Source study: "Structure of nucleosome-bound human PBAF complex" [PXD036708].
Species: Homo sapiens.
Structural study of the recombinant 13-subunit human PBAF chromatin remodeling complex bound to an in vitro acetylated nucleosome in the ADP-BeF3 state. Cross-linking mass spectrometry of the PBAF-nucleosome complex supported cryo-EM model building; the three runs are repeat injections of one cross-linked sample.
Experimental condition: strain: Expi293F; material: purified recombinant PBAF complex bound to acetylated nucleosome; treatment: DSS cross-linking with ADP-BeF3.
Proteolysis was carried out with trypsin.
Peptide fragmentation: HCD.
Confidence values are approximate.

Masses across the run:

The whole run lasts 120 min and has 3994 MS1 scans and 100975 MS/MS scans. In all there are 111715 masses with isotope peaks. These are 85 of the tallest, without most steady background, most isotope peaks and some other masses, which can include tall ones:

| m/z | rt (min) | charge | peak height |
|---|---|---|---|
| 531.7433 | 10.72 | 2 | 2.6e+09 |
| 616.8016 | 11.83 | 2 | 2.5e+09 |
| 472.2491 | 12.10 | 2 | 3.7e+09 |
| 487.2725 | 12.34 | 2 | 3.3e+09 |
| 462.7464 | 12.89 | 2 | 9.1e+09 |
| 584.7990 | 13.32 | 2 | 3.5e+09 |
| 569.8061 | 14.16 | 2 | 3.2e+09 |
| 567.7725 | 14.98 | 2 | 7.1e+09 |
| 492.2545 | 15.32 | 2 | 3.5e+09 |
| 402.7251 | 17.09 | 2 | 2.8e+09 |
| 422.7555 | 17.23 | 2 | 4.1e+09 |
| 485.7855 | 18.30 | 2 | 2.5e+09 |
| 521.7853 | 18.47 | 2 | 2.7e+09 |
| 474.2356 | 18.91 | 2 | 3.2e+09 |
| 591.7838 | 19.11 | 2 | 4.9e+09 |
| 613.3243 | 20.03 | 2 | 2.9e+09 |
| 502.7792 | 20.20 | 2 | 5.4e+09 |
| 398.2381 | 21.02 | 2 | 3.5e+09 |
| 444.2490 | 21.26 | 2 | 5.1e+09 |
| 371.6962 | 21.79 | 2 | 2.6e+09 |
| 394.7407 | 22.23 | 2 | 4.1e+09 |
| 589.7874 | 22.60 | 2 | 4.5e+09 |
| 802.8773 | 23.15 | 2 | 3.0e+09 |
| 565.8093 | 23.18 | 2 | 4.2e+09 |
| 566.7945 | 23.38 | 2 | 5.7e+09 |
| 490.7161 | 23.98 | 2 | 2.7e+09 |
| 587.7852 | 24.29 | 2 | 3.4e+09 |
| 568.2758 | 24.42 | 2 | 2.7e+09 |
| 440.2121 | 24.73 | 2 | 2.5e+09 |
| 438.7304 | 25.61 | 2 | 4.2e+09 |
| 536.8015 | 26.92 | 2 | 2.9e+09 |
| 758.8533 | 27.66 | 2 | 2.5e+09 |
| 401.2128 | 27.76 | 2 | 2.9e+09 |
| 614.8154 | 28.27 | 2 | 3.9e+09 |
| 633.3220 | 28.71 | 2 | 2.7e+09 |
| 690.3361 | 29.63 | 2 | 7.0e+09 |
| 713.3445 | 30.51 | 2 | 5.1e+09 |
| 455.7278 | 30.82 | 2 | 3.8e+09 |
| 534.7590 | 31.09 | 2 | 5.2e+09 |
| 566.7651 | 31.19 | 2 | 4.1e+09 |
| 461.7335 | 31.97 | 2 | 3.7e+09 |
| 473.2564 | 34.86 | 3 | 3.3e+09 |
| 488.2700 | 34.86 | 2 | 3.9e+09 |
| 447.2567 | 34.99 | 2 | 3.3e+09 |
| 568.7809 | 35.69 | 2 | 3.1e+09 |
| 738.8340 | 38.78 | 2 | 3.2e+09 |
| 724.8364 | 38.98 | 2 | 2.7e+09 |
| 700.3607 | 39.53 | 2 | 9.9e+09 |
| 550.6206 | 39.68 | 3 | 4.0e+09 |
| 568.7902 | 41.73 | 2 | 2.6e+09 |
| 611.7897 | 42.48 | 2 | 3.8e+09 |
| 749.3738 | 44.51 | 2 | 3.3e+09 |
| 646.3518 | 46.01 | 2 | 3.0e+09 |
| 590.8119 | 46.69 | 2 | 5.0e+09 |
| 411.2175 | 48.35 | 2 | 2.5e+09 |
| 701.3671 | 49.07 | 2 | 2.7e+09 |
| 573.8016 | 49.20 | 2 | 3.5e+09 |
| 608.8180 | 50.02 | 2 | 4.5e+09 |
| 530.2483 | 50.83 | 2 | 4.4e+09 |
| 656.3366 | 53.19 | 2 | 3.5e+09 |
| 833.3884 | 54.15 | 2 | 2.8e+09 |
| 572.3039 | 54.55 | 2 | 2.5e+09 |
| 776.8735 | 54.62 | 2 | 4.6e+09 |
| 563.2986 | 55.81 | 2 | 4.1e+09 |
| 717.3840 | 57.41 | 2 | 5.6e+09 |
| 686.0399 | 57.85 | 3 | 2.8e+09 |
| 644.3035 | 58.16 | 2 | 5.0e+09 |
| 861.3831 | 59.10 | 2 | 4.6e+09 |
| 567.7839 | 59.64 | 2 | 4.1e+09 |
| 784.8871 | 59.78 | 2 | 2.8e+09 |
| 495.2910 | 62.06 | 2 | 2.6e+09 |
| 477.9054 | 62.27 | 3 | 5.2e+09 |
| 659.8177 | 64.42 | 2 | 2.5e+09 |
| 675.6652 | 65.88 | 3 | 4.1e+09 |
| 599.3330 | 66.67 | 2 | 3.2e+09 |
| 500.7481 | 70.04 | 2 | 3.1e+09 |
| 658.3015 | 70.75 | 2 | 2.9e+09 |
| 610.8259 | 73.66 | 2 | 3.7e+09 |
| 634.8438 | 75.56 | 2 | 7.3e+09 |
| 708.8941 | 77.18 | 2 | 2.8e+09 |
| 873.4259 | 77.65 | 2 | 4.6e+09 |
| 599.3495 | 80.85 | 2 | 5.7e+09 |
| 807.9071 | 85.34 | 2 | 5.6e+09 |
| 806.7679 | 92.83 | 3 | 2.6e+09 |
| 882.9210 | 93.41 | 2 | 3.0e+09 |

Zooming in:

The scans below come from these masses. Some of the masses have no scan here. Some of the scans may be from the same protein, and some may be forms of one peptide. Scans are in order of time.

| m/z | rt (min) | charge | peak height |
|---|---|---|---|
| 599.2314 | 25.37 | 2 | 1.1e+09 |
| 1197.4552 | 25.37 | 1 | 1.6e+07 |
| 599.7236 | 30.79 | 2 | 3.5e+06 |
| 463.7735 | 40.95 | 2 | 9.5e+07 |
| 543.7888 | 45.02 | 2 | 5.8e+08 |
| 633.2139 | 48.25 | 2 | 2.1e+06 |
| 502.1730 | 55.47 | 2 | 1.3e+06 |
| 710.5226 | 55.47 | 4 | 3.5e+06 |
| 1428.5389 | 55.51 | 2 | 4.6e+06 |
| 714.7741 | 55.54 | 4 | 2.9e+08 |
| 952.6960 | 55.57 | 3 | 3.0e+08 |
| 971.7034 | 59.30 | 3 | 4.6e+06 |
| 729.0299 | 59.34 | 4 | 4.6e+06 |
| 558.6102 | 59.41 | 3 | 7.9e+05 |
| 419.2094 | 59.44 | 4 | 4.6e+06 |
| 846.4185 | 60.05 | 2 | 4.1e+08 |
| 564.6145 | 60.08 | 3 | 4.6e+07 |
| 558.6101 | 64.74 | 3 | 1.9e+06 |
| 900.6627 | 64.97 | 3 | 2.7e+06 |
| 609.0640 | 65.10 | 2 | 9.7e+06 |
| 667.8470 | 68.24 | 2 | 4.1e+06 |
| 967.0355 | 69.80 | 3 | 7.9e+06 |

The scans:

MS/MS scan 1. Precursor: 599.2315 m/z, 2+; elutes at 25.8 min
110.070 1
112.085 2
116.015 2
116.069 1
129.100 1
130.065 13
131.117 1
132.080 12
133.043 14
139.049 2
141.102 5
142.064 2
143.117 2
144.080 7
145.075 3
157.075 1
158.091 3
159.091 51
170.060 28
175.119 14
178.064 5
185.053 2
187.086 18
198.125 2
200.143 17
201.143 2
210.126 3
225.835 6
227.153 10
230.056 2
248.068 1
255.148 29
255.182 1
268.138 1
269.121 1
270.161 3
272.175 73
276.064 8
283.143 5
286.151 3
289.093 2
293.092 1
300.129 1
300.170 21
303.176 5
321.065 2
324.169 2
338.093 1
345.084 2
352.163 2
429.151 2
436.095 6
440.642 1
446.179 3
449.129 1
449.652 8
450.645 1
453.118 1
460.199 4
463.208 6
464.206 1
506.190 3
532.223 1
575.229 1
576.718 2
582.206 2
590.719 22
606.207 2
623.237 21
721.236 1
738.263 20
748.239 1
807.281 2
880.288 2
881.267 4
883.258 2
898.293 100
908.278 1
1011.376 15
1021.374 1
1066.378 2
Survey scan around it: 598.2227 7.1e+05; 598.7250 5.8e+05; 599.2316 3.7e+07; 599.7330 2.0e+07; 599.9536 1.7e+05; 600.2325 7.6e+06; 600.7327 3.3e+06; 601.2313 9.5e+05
Fragment annotation:
ion	m/z
imm. R-NH3	112.085
imm. C(cam)	133.043
y1-NH3	158.091
imm. W	159.091
y1	175.119
internal C[Carbamidomethyl]D-CO	248.068
a2	272.175
internal C[Carbamidomethyl]D	276.064
y2-NH3	286.151
internal C[Carbamidomethyl]Q	289.093
b2	300.170
y2	303.176
internal C[Carbamidomethyl]C[Carbamidomethyl]	321.065
internal C[Carbamidomethyl]DC[Carbamidomethyl]	436.095
y6-H2O(2+)	440.642
y3-NH3	446.179
internal C[Carbamidomethyl]C[Carbamidomethyl]Q	449.129
y6(2+)	449.652
b3	460.199
y3	463.208
y7(2+)	506.190
b4	575.229
prec-NH3(2+)	590.719
y4-NH3	606.207
y4	623.237
y5-NH3	721.236
y5	738.263
y6-H2O	880.288
y6-NH3	881.267
y6	898.293
y7	1011.376
Putative peptide: WIC[Carbamidomethyl]DC[Carbamidomethyl]C[Carbamidomethyl]QR [0.99]

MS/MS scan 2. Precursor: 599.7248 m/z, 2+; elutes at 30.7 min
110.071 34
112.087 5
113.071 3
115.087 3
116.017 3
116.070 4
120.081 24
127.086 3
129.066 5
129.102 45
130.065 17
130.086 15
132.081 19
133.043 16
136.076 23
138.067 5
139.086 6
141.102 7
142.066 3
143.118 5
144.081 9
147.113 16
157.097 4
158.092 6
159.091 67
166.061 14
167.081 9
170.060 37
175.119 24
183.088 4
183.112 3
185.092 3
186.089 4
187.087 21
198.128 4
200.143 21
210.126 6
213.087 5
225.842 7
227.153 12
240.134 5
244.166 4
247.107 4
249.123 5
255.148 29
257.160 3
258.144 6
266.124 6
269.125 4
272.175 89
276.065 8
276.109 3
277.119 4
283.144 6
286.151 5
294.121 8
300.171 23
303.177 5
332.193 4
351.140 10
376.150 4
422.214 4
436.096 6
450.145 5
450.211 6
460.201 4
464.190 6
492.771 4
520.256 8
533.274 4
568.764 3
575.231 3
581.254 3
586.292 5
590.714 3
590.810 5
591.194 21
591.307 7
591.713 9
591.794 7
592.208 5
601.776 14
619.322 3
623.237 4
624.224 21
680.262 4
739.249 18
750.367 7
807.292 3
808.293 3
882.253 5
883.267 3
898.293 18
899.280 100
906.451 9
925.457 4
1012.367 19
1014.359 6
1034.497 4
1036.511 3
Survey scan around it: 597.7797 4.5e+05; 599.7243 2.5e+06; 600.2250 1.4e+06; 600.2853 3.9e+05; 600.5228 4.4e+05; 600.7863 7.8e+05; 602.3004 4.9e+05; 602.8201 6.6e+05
Against scan 1, this peptide measures about 0.99 Da heavier. The peaks in common include that scan's b2, b3, b4 and y1. Moved by the same mass, divided by the ion's charge: that scan's y3 to 464.190, y4 to 624.224, y5 to 739.249, y6 to 899.280, y6(2+) to 450.145.
Fragment annotation:
ion	m/z
imm. R-NH3	112.087
imm. C(cam)	133.043
y1-NH3	158.092
imm. W	159.091
y1	175.119
a2	272.175
y2-H2O	286.151
b2	300.171
internal C[Carbamidomethyl]DC[Carbamidomethyl]	436.096
y6(2+)	450.145
b3	460.201
y3	464.190
b4	575.231
prec-H2O(2+)	590.714
y4	624.224
y5	739.249
y6-NH3	882.253
y6	899.280
y7	1012.367
Putative peptide: WIC[Carbamidomethyl]DC[Carbamidomethyl]C[Carbamidomethyl]Q[Deamidated]R [0.99]

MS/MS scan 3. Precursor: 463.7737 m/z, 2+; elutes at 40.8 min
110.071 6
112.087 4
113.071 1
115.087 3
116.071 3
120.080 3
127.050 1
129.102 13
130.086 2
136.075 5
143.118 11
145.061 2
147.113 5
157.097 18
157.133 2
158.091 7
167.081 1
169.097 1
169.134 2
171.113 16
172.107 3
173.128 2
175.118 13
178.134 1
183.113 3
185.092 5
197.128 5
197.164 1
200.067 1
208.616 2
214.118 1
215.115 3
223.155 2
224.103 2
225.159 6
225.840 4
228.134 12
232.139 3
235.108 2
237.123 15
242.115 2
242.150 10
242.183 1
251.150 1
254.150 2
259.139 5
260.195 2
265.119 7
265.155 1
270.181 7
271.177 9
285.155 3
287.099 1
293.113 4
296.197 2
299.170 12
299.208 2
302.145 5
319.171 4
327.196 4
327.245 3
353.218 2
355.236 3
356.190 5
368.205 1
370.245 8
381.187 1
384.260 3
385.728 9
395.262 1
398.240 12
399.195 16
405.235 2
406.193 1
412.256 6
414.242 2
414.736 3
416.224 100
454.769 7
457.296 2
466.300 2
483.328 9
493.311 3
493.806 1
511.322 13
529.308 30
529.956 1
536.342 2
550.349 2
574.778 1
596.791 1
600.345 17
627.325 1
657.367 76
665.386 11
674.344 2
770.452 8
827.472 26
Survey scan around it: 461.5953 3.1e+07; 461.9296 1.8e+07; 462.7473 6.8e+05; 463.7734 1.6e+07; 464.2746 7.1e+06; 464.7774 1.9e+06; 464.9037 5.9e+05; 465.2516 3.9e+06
Fragment annotation:
ion	m/z
imm. R-NH3	112.087
internal SG-H2O	127.050
a2	129.102
internal GL-CO	143.118
internal SG	145.061
b2	157.097
y1-NH3	158.091
internal PS-H2O	167.081
internal GL	171.113
y1	175.118
internal PS	185.092
y2-NH3	215.115
internal PSG-H2O	224.103
internal GLG	228.134
y2	232.139
internal PSG	242.115
internal LGA	242.150
a3	242.183
y5(2+)	265.155
b3	270.181
internal GLGA	299.170
y3-NH3	302.145
y3	319.171
internal LGAI	355.236
a5	370.245
y8(2+)	385.728
b5	398.240
y4-NH3	399.195
y9-H2O(2+)	405.235
y9(2+)	414.242
y4	416.224
prec-H2O(2+)	454.769
a6	483.328
b6-H2O	493.311
b6	511.322
y5	529.308
y6	600.345
y7	657.367
y8	770.452
y9	827.472
Putative peptide: VGLGAIPSGR [0.99]

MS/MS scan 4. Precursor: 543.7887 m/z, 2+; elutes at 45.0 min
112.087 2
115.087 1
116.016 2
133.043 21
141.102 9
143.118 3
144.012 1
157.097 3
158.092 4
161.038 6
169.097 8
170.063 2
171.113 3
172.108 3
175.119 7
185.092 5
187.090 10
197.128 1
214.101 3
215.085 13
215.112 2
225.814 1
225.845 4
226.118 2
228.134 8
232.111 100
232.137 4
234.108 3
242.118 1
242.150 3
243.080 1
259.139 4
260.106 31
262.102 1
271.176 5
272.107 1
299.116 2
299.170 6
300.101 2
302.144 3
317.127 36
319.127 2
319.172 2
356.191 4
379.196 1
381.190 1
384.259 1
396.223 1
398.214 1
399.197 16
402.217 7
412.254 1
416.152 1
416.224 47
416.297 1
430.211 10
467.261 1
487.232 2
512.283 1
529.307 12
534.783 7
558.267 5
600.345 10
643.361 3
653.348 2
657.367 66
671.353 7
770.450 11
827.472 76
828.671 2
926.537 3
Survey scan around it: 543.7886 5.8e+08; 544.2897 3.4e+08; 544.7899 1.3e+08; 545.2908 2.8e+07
Compared with scan 3, this peptide measures about 160.03 Da heavier. Shared peaks include that scan's y2, y3, y4, y5, y6, y7, y8 and y9. Moved by the same mass: scan 3's b2 to 317.127 (b3 here), b3 to 430.211 (b4 here), b5 to 558.267 (b6 here), b6 to 671.353 (b7 here).
Fragment annotation:
ion	m/z
imm. R-NH3	112.087
a1	133.043
internal GL-CO	143.118
internal VG	157.097
y1-NH3	158.092
internal GL	171.113
y1	175.119
internal PS	185.092
y2-NH3	215.112
internal GLG	228.134
a2	232.111
y2	232.137
internal LGA	242.150
b2	260.106
b3-H2O	299.116
internal GLGA	299.170
y3-NH3	302.144
b3	317.127
y3	319.172
y4-H2O	398.214
y4-NH3	399.197
a4	402.217
y4	416.224
b4	430.211
b5	487.232
y5-NH3	512.283
y5	529.307
prec-H2O(2+)	534.783
b6	558.267
y6	600.345
a7	643.361
b7-H2O	653.348
y7	657.367
b7	671.353
y8	770.450
y9	827.472
y10	926.537
Putative peptide: C[Carbamidomethyl]VGLGAIPSGR [0.99]

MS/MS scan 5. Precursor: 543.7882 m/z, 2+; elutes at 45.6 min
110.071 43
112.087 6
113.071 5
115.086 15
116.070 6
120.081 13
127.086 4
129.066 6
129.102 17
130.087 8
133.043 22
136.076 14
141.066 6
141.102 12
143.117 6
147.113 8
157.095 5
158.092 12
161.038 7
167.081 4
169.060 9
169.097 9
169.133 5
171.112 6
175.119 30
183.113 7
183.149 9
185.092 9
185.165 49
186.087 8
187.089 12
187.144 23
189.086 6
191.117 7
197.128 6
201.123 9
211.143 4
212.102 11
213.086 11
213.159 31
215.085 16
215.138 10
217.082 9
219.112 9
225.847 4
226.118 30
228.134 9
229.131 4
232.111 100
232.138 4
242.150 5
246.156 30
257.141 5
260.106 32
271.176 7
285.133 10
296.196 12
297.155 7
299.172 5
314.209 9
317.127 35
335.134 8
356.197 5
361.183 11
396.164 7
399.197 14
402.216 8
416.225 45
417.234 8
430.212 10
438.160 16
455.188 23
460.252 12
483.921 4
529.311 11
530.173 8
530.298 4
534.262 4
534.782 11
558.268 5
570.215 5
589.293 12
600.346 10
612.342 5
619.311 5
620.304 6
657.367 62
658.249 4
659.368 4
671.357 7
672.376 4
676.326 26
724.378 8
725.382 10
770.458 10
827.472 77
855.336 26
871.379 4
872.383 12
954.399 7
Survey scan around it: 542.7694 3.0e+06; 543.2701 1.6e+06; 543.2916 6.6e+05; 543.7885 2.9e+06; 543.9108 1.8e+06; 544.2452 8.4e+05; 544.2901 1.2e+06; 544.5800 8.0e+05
Same precursor as scan 4. Recurring here: that scan's y1, y2, y4, y5, y6, y7, y8 and y9.
Fragment annotation:
ion	m/z
imm. R-NH3	112.087
a1	133.043
y1-NH3	158.092
y1	175.119
internal GLG	228.134
a2	232.111
y2	232.138
internal LGA	242.150
b2	260.106
internal GLGA	299.172
b3	317.127
y4-NH3	399.197
a4	402.216
y4	416.225
b4	430.212
y5	529.311
prec-H2O(2+)	534.782
b6	558.268
y6	600.346
y7	657.367
b7	671.357
y8	770.458
y9	827.472
Putative peptide: C[Carbamidomethyl]VGLGAIPSGR [0.99]

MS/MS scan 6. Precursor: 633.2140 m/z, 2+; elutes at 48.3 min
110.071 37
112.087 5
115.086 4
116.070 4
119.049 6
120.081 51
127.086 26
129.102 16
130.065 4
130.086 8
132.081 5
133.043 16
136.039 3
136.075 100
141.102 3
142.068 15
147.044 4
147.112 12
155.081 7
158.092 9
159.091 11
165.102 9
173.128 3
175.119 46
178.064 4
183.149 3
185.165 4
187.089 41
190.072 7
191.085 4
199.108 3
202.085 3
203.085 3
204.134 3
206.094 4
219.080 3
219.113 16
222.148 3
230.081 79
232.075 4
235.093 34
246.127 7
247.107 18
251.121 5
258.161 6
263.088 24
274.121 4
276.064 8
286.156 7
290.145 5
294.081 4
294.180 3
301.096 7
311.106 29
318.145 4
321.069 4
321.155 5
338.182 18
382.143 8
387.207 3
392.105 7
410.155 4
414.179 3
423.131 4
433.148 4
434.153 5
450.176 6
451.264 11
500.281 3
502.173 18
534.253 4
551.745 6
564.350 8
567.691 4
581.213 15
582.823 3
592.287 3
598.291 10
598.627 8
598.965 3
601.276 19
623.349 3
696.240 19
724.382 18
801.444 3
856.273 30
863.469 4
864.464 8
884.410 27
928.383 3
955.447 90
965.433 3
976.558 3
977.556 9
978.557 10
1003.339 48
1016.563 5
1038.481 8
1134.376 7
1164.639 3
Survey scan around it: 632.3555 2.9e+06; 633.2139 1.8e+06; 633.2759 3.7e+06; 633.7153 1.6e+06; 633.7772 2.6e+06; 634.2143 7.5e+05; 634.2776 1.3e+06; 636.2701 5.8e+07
Fragment annotation:
ion	m/z
imm. R-NH3	112.087
imm. F	120.081
imm. C(cam)	133.043
y1-NH3	158.092
y1	175.119
a2	235.093
b2	263.088
y2	290.145
b3	410.155
internal FC[Carbamidomethyl]D	423.131
y3-NH3	433.148
y3	450.176
y7(2+)	502.173
y8(2+)	567.691
y4	581.213
y5	696.240
y6	856.273
y7	1003.339
y8	1134.376
Putative peptide: MMFC[Carbamidomethyl]DMC[Carbamidomethyl]DR [0.99]

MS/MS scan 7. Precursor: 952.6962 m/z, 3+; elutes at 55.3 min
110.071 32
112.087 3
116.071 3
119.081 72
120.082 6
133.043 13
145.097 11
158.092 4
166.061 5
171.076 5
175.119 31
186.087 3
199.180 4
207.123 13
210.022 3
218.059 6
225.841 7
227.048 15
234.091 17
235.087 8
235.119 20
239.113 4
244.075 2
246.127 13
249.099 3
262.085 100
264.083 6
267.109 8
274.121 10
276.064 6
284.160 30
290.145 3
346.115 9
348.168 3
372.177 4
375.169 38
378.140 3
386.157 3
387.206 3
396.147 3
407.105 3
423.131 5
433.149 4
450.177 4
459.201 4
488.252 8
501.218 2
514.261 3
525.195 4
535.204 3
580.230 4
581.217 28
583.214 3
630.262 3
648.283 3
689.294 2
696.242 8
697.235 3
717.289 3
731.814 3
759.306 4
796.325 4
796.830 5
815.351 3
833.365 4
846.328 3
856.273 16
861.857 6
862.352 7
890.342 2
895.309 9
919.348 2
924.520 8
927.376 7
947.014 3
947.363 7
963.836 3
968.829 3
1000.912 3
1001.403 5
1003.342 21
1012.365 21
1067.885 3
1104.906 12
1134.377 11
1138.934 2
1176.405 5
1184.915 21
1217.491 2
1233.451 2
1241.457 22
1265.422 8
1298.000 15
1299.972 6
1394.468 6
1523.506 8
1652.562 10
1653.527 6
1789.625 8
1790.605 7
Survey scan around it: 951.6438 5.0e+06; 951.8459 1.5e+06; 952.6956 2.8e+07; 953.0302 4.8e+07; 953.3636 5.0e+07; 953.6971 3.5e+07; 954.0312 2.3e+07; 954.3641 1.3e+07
Against scan 6, this peptide measures about 1590.65 Da heavier. Shared peaks include scan 6's y1, y2, y3, y4, y5, y6, y7 and y8.
Fragment annotation:
ion	m/z
imm. H	110.071
imm. R-NH3	112.087
imm. F	120.082
imm. C(cam)	133.043
y1-NH3	158.092
y1	175.119
internal GQ	186.087
internal PH-CO	207.123
internal C[Carbamidomethyl]G	218.059
a2	234.091
internal PH	235.119
internal HE-CO	239.113
b2-H2O	244.075
internal C[Carbamidomethyl]I-CO	246.127
internal HE-H2O	249.099
b2	262.085
internal HE	267.109
internal C[Carbamidomethyl]I	274.121
internal C[Carbamidomethyl]D	276.064
y2	290.145
internal C[Carbamidomethyl]GQ	346.115
internal PHH	372.177
b3	375.169
internal C[Carbamidomethyl]II	387.206
internal C[Carbamidomethyl]DM	407.105
internal FC[Carbamidomethyl]D	423.131
y3-NH3	433.149
y3	450.177
internal IC[Carbamidomethyl]GQ	459.201
b4	488.252
internal PHHE	501.218
internal HEEE	525.195
y4	581.217
internal PHHEE	630.262
b5	648.283
y5	696.242
b12(2+)	731.814
internal PHHEEE	759.306
b13(2+)	796.325
b13(2+) M+1	796.830
b7-H2O	815.351
b7	833.365
y6	856.273
b14(2+)	861.857
b14(2+) M+1	862.352
y13(2+)	895.309
b15(2+)	927.376
prec-NH3(3+)	947.014
y14(2+)	963.836
b16(2+)	1000.912
y7	1003.342
y15(2+)	1012.365
y16-NH3(2+)	1067.885
y17(2+)	1104.906
y8	1134.377
y18-NH3(2+)	1176.405
y18(2+)	1184.915
y19(2+)	1241.457
y9	1265.422
y20(2+)	1298.000
y10	1394.468
y11	1523.506
y12	1652.562
y13	1789.625
Putative peptide: TC[Carbamidomethyl]IIC[Carbamidomethyl]GQPHHEEEMMFC[Carbamidomethyl]DMC[Carbamidomethyl]DR [0.99]

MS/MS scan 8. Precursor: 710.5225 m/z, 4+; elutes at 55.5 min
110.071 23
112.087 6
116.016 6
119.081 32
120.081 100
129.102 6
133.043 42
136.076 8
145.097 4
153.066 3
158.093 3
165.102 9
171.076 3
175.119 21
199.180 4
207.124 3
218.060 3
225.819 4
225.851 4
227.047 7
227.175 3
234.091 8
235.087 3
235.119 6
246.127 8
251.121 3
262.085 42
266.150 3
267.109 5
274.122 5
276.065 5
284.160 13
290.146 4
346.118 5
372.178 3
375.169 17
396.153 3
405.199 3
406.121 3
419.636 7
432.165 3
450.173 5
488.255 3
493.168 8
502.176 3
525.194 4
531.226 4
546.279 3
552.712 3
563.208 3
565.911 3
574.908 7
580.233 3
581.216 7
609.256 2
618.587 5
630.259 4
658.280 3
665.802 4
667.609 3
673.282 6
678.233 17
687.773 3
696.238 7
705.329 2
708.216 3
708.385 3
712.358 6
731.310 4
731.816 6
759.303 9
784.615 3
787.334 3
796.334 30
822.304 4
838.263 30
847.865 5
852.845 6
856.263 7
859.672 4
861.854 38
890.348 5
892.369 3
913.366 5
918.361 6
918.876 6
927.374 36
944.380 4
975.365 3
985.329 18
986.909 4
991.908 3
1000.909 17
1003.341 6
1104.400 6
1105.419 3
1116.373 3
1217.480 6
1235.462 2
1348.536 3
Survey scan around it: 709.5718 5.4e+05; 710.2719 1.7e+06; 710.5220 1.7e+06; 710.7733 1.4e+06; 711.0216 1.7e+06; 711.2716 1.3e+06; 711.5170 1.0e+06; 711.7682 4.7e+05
Fragment annotation: none made
Putative peptide: unassigned

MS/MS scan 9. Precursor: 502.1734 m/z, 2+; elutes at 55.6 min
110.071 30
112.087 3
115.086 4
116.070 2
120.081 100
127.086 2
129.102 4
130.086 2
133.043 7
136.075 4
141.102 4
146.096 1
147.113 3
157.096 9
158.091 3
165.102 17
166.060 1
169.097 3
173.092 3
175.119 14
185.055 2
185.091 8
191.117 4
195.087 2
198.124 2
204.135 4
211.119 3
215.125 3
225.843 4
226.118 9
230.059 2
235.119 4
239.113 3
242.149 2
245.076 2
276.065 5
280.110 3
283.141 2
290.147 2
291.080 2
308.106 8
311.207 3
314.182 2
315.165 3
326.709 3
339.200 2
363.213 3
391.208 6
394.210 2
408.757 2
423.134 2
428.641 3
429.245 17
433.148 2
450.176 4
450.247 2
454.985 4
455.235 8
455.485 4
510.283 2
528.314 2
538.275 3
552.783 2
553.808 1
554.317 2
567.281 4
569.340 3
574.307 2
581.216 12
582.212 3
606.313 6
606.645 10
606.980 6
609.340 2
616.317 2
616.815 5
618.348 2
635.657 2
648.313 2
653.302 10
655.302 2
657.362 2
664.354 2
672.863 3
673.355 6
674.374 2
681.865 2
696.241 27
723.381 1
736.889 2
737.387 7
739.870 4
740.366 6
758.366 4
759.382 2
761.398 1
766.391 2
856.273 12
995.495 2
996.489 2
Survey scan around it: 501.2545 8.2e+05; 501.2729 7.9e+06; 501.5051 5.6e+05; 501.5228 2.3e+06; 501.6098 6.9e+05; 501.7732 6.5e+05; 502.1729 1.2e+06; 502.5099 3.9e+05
Relative to scan 6, the neutral mass is about 262.08 Da lighter. Shared peaks include scan 6's y1, y2, y3, y4, y5 and y6.
Fragment annotation:
ion	m/z
imm. R-NH3	112.087
imm. F	120.081
imm. C(cam)	133.043
y1-NH3	158.091
y1	175.119
a2	280.110
y2	290.147
b2	308.106
b3	423.134
y6(2+)	428.641
y3-NH3	433.148
y3	450.176
y4	581.216
y5	696.241
y6	856.273
Putative peptide: FC[Carbamidomethyl]DMC[Carbamidomethyl]DR [0.99]

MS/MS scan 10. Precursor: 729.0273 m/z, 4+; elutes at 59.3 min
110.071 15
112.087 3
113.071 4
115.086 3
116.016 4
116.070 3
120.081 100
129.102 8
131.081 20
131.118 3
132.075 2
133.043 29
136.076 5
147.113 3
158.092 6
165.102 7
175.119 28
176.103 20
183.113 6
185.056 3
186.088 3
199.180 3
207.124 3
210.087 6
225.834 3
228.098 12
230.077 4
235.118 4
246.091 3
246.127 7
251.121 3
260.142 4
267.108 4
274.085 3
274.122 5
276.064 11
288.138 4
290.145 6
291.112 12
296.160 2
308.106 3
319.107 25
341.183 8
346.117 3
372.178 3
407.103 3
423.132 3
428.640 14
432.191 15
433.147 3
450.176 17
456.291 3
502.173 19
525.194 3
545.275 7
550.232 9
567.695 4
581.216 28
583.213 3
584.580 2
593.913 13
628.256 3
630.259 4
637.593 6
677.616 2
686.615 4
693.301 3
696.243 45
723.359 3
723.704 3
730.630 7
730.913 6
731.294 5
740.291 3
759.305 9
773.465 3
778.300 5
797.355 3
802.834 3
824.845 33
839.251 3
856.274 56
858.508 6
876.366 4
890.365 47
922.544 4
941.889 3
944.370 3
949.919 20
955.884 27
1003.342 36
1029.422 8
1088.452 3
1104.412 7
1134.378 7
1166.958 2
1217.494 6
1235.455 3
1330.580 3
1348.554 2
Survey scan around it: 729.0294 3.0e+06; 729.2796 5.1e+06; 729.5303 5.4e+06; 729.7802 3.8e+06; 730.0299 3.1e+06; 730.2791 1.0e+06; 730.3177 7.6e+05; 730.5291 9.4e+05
Relative to scan 7, this peptide measures about 57.01 Da heavier. The peaks in common include that scan's y1, y2, y3, y4, y5, y6, y7 and y8. Shifted by that mass, divided by the ion's charge: scan 7's b2 to 319.107, b3 to 432.191, b4 to 545.275, b13(2+) to 824.845, b14(2+) to 890.365.
Fragment annotation:
ion	m/z
imm. H	110.071
imm. R-NH3	112.087
imm. F	120.081
a1	131.081
imm. C(cam)	133.043
y1-NH3	158.092
y1	175.119
internal GQ	186.088
internal PH-CO	207.124
internal PH	235.118
internal C[Carbamidomethyl]I-CO	246.127
internal HE	267.108
internal C[Carbamidomethyl]I	274.122
internal C[Carbamidomethyl]D	276.064
y2	290.145
y4(2+)	291.112
internal FC[Carbamidomethyl]	308.106
b2	319.107
internal C[Carbamidomethyl]GQ	346.117
internal PHH	372.178
internal C[Carbamidomethyl]DM	407.103
internal FC[Carbamidomethyl]D	423.132
y6(2+)	428.640
b3	432.191
y3-NH3	433.147
y3	450.176
y7(2+)	502.173
internal HEEE	525.194
b4	545.275
b13(3+)	550.232
y8(2+)	567.695
y4	581.216
b14(3+)	593.913
internal PHHEE	630.259
b15(3+)	637.593
b16(3+)	686.615
y5	696.243
internal PHHEEE	759.305
b18(3+)	778.300
b13(2+)	824.845
y6-NH3	839.251
y6	856.274
b14(2+)	890.365
b15(2+)	955.884
y7	1003.342
b16(2+)	1029.422
y8	1134.378
b18(2+)	1166.958
Putative peptide: [Carbamidomethyl]-TC[Carbamidomethyl]IIC[Carbamidomethyl]GQPHHEEEMMFC[Carbamidomethyl]DMC[Carbamidomethyl]DR [0.85]

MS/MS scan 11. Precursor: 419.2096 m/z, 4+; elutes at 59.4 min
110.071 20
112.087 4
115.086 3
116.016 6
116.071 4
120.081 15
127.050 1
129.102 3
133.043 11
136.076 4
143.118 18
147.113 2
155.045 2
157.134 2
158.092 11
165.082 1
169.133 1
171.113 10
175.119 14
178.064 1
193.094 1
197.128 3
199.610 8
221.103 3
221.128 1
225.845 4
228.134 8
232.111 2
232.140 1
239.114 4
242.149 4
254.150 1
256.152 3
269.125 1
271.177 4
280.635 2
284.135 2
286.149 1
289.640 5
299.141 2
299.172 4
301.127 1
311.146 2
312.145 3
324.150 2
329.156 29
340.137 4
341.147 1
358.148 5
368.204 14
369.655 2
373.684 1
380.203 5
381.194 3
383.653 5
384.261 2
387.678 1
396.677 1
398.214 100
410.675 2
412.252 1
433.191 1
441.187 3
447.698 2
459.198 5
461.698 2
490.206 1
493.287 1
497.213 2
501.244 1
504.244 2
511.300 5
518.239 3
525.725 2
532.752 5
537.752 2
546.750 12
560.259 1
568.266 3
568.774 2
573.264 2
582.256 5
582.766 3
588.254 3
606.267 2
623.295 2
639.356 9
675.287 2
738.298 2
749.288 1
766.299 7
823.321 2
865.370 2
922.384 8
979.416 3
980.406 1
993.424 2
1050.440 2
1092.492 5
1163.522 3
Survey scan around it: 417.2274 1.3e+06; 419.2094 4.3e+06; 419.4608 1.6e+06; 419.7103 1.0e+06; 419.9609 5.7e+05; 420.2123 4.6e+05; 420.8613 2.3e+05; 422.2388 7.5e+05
Fragment annotation:
ion	m/z
imm. H	110.071
imm. R-NH3	112.087
imm. F	120.081
internal S[Dehydrated]G	127.050
imm. C(cam)	133.043
imm. Y	136.076
internal GL-CO	143.118
y1-NH3	158.092
internal GL	171.113
y1	175.119
a2	193.094
y4(2+)	199.610
internal HT-H2O	221.103
internal GLG	228.134
y2	232.140
internal HT	239.114
internal LGA	242.149
y5(2+)	256.152
y3-NH3	284.135
internal GLGA	299.172
internal YH	301.127
b3-H2O	340.137
b3	358.148
y4-H2O	380.203
b6(2+)	383.653
y4	398.214
b7(2+)	433.191
b4-H2O	441.187
b4	459.198
b8(2+)	461.698
y5-H2O	493.287
y5	511.300
b9(2+)	518.239
b10(2+)	546.750
b11-H2O(2+)	573.264
b5-H2O	588.254
b5	606.267
y7	639.356
a6	738.298
b6	766.299
b7	865.370
b8	922.384
b10	1092.492
b11	1163.522
Putative peptide: GYHTFC[Carbamidomethyl]VGLGAIPS[Dehydrated]GR [0.90]

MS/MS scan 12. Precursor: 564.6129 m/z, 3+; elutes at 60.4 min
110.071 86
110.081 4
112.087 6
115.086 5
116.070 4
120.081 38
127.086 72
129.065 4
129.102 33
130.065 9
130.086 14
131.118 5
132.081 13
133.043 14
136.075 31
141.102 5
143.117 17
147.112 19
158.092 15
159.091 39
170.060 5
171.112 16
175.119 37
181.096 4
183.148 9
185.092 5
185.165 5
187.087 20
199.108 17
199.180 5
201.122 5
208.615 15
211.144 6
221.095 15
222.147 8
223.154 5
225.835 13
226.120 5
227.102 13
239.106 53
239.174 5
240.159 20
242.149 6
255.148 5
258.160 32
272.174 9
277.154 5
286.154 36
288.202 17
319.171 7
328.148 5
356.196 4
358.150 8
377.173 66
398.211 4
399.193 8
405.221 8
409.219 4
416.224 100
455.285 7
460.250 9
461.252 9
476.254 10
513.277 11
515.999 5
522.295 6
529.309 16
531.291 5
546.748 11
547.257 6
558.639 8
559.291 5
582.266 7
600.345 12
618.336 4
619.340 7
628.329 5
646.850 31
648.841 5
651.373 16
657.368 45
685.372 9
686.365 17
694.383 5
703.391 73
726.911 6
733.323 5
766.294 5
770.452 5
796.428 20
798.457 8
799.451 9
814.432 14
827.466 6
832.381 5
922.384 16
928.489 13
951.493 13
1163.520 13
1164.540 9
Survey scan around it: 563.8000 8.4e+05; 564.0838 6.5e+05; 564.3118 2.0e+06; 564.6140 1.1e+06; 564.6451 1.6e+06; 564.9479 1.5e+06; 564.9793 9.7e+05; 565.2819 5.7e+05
Relative to scan 11, the neutral mass is about 18.01 Da heavier. Shared peaks include that scan's b3, b6, b8, b10(2+), b11 and y1. Moved by the same mass, divided by the ion's charge: scan 11's y4 to 416.224, y4(2+) to 208.615, y5 to 529.309, y7 to 657.368.
Fragment annotation:
ion	m/z
imm. H	110.071
imm. R-NH3	112.087
imm. F	120.081
imm. C(cam)	133.043
imm. Y	136.075
y1-NH3	158.092
y1	175.119
y4(2+)	208.615
internal LGA	242.149
y3	319.171
b3	358.150
y4-H2O	398.211
y4-NH3	399.193
y4	416.224
y5	529.309
b10(2+)	546.748
b11(2+)	582.266
y6	600.345
y7	657.368
b6	766.294
y8	770.452
y9	827.466
b8	922.384
b11	1163.520
Putative peptide: GYHTFC[Carbamidomethyl]VGLGAIPSGR [0.99]

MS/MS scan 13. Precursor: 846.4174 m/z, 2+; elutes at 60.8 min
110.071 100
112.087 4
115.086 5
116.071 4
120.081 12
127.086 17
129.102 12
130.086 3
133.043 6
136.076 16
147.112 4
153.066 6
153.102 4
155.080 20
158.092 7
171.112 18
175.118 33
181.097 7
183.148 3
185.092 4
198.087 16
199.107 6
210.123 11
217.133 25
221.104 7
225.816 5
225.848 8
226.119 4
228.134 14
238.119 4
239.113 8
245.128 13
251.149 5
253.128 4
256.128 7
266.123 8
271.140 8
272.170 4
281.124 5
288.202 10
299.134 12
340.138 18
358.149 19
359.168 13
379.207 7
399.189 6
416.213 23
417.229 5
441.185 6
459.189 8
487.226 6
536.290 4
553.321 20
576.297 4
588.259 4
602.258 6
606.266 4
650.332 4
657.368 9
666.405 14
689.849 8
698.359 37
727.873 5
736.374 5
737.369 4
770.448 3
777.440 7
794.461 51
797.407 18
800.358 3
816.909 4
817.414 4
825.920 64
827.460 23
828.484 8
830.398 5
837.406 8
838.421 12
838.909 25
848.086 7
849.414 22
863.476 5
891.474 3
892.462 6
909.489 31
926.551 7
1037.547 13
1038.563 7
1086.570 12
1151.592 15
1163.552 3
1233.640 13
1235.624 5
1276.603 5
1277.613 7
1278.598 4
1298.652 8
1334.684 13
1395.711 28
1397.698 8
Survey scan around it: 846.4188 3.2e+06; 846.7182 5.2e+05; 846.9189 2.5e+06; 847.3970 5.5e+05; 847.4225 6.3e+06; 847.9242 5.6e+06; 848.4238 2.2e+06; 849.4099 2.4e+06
The same neutral mass as scan 12, at another charge and at about the same time. The peaks in common include that scan's b3, y1, y7, y8 and y9.
Fragment annotation:
ion	m/z
imm. H	110.071
imm. R-NH3	112.087
imm. F	120.081
imm. C(cam)	133.043
imm. Y	136.076
y1-NH3	158.092
y1	175.118
internal GLG	228.134
b3-H2O	340.138
b3	358.149
b4-H2O	441.185
b5-H2O	588.259
b5	606.266
y7	657.368
y14(2+)	736.374
y8	770.448
y9	827.460
prec-H2O(2+)	837.406
y10	926.551
y11	1086.570
y12	1233.640
b12	1276.603
b12 M+1	1277.613
y13	1334.684
Putative peptide: GYHTFC[Carbamidomethyl]VGLGAIPSGR [0.99]

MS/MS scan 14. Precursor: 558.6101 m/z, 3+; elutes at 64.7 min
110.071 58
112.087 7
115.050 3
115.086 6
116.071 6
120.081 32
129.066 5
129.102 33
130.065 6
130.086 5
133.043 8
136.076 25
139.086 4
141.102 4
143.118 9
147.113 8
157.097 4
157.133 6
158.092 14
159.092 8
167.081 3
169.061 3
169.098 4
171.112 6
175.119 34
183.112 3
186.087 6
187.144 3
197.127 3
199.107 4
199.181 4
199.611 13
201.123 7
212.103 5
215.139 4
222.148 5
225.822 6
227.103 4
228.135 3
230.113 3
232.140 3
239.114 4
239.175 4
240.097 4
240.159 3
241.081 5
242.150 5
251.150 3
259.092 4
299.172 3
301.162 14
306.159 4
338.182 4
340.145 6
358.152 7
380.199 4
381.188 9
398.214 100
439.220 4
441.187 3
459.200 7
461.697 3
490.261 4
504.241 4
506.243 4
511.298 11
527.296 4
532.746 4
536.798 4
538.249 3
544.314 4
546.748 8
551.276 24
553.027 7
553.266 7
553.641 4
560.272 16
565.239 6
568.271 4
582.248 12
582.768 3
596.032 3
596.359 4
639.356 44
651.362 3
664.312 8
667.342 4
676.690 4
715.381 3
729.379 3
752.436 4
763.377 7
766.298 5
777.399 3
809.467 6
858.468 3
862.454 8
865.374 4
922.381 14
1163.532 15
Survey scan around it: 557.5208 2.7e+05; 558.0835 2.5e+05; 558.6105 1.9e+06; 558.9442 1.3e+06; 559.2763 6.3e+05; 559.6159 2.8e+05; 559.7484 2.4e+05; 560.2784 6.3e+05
Same neutral mass as scan 11, in a different charge state, but 5 min later. The peaks in common include scan 11's b10(2+), b11, y1, y2, y4, y4(2+), y5 and y7.
Fragment annotation:
ion	m/z
imm. H	110.071
imm. R-NH3	112.087
imm. F	120.081
internal GA	129.066
internal VG-CO	129.102
imm. C(cam)	133.043
imm. Y	136.076
internal PS[Dehydrated]-CO	139.086
internal GL-CO	143.118
internal VG	157.097
y1-NH3	158.092
internal PS[Dehydrated]	167.081
internal GL	171.112
y1	175.119
y4(2+)	199.611
internal GLG	228.135
y2	232.140
internal HT	239.114
internal LGA	242.150
internal GLGA	299.172
y3	301.162
b3-H2O	340.145
b3	358.152
y4-H2O	380.199
y4-NH3	381.188
y4	398.214
b4-H2O	441.187
b4	459.200
b8(2+)	461.697
y5	511.298
b10(2+)	546.748
y7	639.356
y8	752.436
b6	766.298
y9	809.467
b7	865.374
b8	922.381
b11	1163.532
Putative peptide: GYHTFC[Carbamidomethyl]VGLGAIPS[Dehydrated]GR [0.90]

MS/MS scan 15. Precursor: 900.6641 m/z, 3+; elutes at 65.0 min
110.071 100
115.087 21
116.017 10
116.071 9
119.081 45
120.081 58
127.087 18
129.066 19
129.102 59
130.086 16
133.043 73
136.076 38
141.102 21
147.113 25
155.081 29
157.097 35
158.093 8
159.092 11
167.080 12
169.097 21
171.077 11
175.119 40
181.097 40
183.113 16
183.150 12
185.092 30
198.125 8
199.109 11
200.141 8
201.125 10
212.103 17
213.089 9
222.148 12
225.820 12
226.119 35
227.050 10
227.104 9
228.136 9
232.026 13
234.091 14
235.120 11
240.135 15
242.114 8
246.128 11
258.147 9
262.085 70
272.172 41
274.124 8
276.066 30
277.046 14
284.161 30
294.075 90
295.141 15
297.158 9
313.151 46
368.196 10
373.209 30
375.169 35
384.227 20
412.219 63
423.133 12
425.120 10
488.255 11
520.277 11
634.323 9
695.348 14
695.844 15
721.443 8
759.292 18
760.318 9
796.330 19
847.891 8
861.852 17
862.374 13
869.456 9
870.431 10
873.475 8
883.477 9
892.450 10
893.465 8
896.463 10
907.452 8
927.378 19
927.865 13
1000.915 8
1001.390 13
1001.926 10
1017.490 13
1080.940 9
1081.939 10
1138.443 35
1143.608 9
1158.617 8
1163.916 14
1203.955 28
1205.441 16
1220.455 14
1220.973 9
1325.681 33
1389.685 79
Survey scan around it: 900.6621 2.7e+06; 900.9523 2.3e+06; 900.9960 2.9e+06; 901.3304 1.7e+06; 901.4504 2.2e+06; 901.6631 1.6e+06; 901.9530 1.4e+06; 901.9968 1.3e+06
Compared with scan 7, the neutral mass is about 156.10 Da lighter. Shared peaks include that scan's b2, b3, b4, b13(2+), b14(2+), b15(2+) and b16(2+). Shifted by that mass: that scan's y3 to 294.075 (y2 here), y4 to 425.120 (y3 here).
Fragment annotation:
ion	m/z
imm. H	110.071
imm. F	120.081
imm. C(cam)	133.043
a2	234.091
b2	262.085
y2-H2O	276.066
y2	294.075
b3	375.169
internal FC[Carbamidomethyl]D	423.133
y3	425.120
b4	488.255
b13(2+)	796.330
b14(2+)	861.852
b15(2+)	927.378
b16(2+)	1000.915
b17(2+)	1080.940
b18(2+)	1138.443
b19(2+)	1203.955
Putative peptide: TC[Carbamidomethyl]IIC[Carbamidomethyl]GQPHHEEEMMFC[Carbamidomethyl]DMC[Carbamidomethyl]D [0.99]

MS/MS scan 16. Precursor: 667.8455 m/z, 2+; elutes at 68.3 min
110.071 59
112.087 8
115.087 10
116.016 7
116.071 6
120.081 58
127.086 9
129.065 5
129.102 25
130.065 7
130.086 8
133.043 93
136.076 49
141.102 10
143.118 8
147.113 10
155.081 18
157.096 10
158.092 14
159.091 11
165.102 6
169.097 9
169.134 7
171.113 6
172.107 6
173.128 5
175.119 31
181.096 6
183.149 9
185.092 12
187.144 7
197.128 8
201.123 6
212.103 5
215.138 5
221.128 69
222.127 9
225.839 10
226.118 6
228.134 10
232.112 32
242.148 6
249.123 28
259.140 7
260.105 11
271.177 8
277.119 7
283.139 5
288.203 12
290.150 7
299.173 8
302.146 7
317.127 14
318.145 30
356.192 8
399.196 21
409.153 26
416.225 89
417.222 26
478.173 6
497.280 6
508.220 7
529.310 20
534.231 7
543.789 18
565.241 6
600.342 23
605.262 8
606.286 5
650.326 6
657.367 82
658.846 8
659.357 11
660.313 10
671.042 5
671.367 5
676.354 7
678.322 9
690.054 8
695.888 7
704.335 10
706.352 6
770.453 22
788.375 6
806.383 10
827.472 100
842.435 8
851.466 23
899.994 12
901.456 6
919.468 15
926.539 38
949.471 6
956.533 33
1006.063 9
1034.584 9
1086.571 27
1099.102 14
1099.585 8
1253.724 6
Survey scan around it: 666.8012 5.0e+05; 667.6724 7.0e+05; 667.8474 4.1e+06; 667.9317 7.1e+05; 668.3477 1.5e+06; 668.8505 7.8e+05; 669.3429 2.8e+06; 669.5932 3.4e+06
Compared with scan 4, the neutral mass is about 248.11 Da heavier. Shared peaks include scan 4's y1, y4, y5, y6, y7, y8, y9 and y10. Moved by the same mass: that scan's b2 to 508.220 (b4 here), b3 to 565.241 (b5 here), b4 to 678.322 (b6 here), b6 to 806.383 (b8 here), b7 to 919.468 (b9 here).
Fragment annotation:
ion	m/z
imm. R-NH3	112.087
imm. F	120.081
internal GA	129.065
internal VG-CO	129.102
imm. C(cam)	133.043
internal GL-CO	143.118
internal VG	157.096
y1-NH3	158.092
internal GL	171.113
y1	175.119
internal PS	185.092
a2	221.128
internal GLG	228.134
internal C[Carbamidomethyl]V-CO	232.112
internal LGA	242.148
b2	249.123
internal C[Carbamidomethyl]V	260.105
internal GLGA	299.173
y3-NH3	302.146
internal C[Carbamidomethyl]VG	317.127
y4-NH3	399.196
b3	409.153
y4	416.225
b4	508.220
y5	529.310
y11(2+)	543.789
b5	565.241
y6	600.342
y7	657.367
prec-H2O(2+)	658.846
b6-H2O	660.313
b6	678.322
y8	770.453
b8-H2O	788.375
b8	806.383
y9	827.472
b9-H2O	901.456
b9	919.468
y10	926.539
y11	1086.571
Putative peptide: TFC[Carbamidomethyl]VGLGAIPSGR [0.99]

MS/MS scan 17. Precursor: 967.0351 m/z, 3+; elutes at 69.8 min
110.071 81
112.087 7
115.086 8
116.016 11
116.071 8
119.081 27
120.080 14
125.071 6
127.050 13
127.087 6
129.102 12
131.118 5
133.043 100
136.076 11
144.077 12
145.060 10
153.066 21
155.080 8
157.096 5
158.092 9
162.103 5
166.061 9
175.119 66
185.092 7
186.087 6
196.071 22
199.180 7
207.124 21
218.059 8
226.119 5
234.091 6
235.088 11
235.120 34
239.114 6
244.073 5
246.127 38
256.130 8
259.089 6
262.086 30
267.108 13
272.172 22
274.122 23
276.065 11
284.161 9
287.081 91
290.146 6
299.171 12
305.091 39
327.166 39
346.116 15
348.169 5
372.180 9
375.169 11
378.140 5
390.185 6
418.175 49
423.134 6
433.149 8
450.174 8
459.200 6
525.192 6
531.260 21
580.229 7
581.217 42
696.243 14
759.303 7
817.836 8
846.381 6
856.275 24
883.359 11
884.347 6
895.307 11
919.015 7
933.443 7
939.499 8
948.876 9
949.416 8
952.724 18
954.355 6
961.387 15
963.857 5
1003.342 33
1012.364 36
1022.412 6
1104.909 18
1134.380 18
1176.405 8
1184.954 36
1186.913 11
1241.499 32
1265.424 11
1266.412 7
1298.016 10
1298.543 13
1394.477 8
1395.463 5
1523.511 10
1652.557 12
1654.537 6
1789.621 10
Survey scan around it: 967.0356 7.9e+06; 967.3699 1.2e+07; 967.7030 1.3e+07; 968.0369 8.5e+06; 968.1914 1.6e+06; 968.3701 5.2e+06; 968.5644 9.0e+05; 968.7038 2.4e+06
Against scan 10, this peptide measures about 14.00 Da lighter. Recurring here: scan 10's y1, y2, y3, y4, y5, y6, y7 and y8. Shifted by that mass, divided by the ion's charge: that scan's b13(2+) to 817.836, b14(2+) to 883.359, b15(2+) to 948.876, b16(2+) to 1022.412.
Fragment annotation:
ion	m/z
imm. H	110.071
imm. R-NH3	112.087
imm. F	120.080
imm. C(cam)	133.043
b1	145.060
y1-NH3	158.092
y1	175.119
internal GQ	186.087
internal PH-CO	207.124
internal C[Carbamidomethyl]G	218.059
internal QP	226.119
internal PH	235.120
internal HE-CO	239.114
internal C[Carbamidomethyl]I-CO	246.127
internal HE	267.108
internal C[Carbamidomethyl]I	274.122
internal C[Carbamidomethyl]D	276.065
b2-H2O	287.081
y2	290.146
b2	305.091
internal C[Carbamidomethyl]GQ	346.116
internal PHH	372.180
b3	418.175
internal FC[Carbamidomethyl]D	423.134
y3-NH3	433.149
y3	450.174
internal IC[Carbamidomethyl]GQ	459.200
internal HEEE	525.192
b4	531.260
y4	581.217
y5	696.243
internal PHHEEE	759.303
b13(2+)	817.836
y6	856.275
b14(2+)	883.359
y13(2+)	895.307
y21(3+)	919.015
b15(2+)	948.876
y7	1003.342
y15(2+)	1012.364
b16(2+)	1022.412
y17(2+)	1104.909
y8	1134.380
y18-NH3(2+)	1176.405
y9	1265.424
y10	1394.477
y11	1523.511
y12	1652.557
y13	1789.621
Putative peptide: [Carbamyl]-TC[Carbamidomethyl]IIC[Carbamidomethyl]GQPHHEEEMMFC[Carbamidomethyl]DMC[Carbamidomethyl]DR [0.90]

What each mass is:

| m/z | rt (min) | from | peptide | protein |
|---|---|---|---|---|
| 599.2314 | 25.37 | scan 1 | WIC[Carbamidomethyl]DC[Carbamidomethyl]C[Carbamidomethyl]QR | PHF10 |
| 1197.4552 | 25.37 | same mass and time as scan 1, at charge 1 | WIC[Carbamidomethyl]DC[Carbamidomethyl]C[Carbamidomethyl]QR | PHF10 |
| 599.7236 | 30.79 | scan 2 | WIC[Carbamidomethyl]DC[Carbamidomethyl]C[Carbamidomethyl]Q[Deamidated]R | PHF10 |
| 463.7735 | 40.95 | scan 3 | VGLGAIPSGR | PHF10 |
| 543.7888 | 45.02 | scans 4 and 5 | C[Carbamidomethyl]VGLGAIPSGR | PHF10 |
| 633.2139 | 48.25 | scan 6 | MMFC[Carbamidomethyl]DMC[Carbamidomethyl]DR | PHF10 |
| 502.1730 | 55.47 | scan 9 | FC[Carbamidomethyl]DMC[Carbamidomethyl]DR | PHF10 |
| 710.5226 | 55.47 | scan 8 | unlabelled | - |
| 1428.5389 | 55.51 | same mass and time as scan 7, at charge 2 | TC[Carbamidomethyl]IIC[Carbamidomethyl]GQPHHEEEMMFC[Carbamidomethyl]DMC[Carbamidomethyl]DR | PHF10 |
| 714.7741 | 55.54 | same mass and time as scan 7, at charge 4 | TC[Carbamidomethyl]IIC[Carbamidomethyl]GQPHHEEEMMFC[Carbamidomethyl]DMC[Carbamidomethyl]DR | PHF10 |
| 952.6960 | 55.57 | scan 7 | TC[Carbamidomethyl]IIC[Carbamidomethyl]GQPHHEEEMMFC[Carbamidomethyl]DMC[Carbamidomethyl]DR | PHF10 |
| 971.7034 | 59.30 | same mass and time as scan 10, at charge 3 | [Carbamidomethyl]-TC[Carbamidomethyl]IIC[Carbamidomethyl]GQPHHEEEMMFC[Carbamidomethyl]DMC[Carbamidomethyl]DR | PHF10 |
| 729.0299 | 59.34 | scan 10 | [Carbamidomethyl]-TC[Carbamidomethyl]IIC[Carbamidomethyl]GQPHHEEEMMFC[Carbamidomethyl]DMC[Carbamidomethyl]DR | PHF10 |
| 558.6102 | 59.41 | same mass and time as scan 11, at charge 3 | GYHTFC[Carbamidomethyl]VGLGAIPS[Dehydrated]GR | PHF10 |
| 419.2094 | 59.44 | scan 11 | GYHTFC[Carbamidomethyl]VGLGAIPS[Dehydrated]GR | PHF10 |
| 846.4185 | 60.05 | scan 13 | GYHTFC[Carbamidomethyl]VGLGAIPSGR | PHF10 |
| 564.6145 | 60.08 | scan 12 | GYHTFC[Carbamidomethyl]VGLGAIPSGR | PHF10 |
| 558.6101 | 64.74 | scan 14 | GYHTFC[Carbamidomethyl]VGLGAIPS[Dehydrated]GR | PHF10 |
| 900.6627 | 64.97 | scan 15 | TC[Carbamidomethyl]IIC[Carbamidomethyl]GQPHHEEEMMFC[Carbamidomethyl]DMC[Carbamidomethyl]D | PHF10 |
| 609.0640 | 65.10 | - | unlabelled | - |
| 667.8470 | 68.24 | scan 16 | TFC[Carbamidomethyl]VGLGAIPSGR | PHF10 |
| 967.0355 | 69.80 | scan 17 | [Carbamyl]-TC[Carbamidomethyl]IIC[Carbamidomethyl]GQPHHEEEMMFC[Carbamidomethyl]DMC[Carbamidomethyl]DR | PHF10 |

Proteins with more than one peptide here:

- Scans 1, 2, 3, 4, 5, 6, 7, 9, 10, 11, 12, 13, 14, 15, 16 and 17: 9 peptides of PHD finger protein 10 (PHF10, Q8WUB8). These scans cover residues 435-480 of its 498 residues.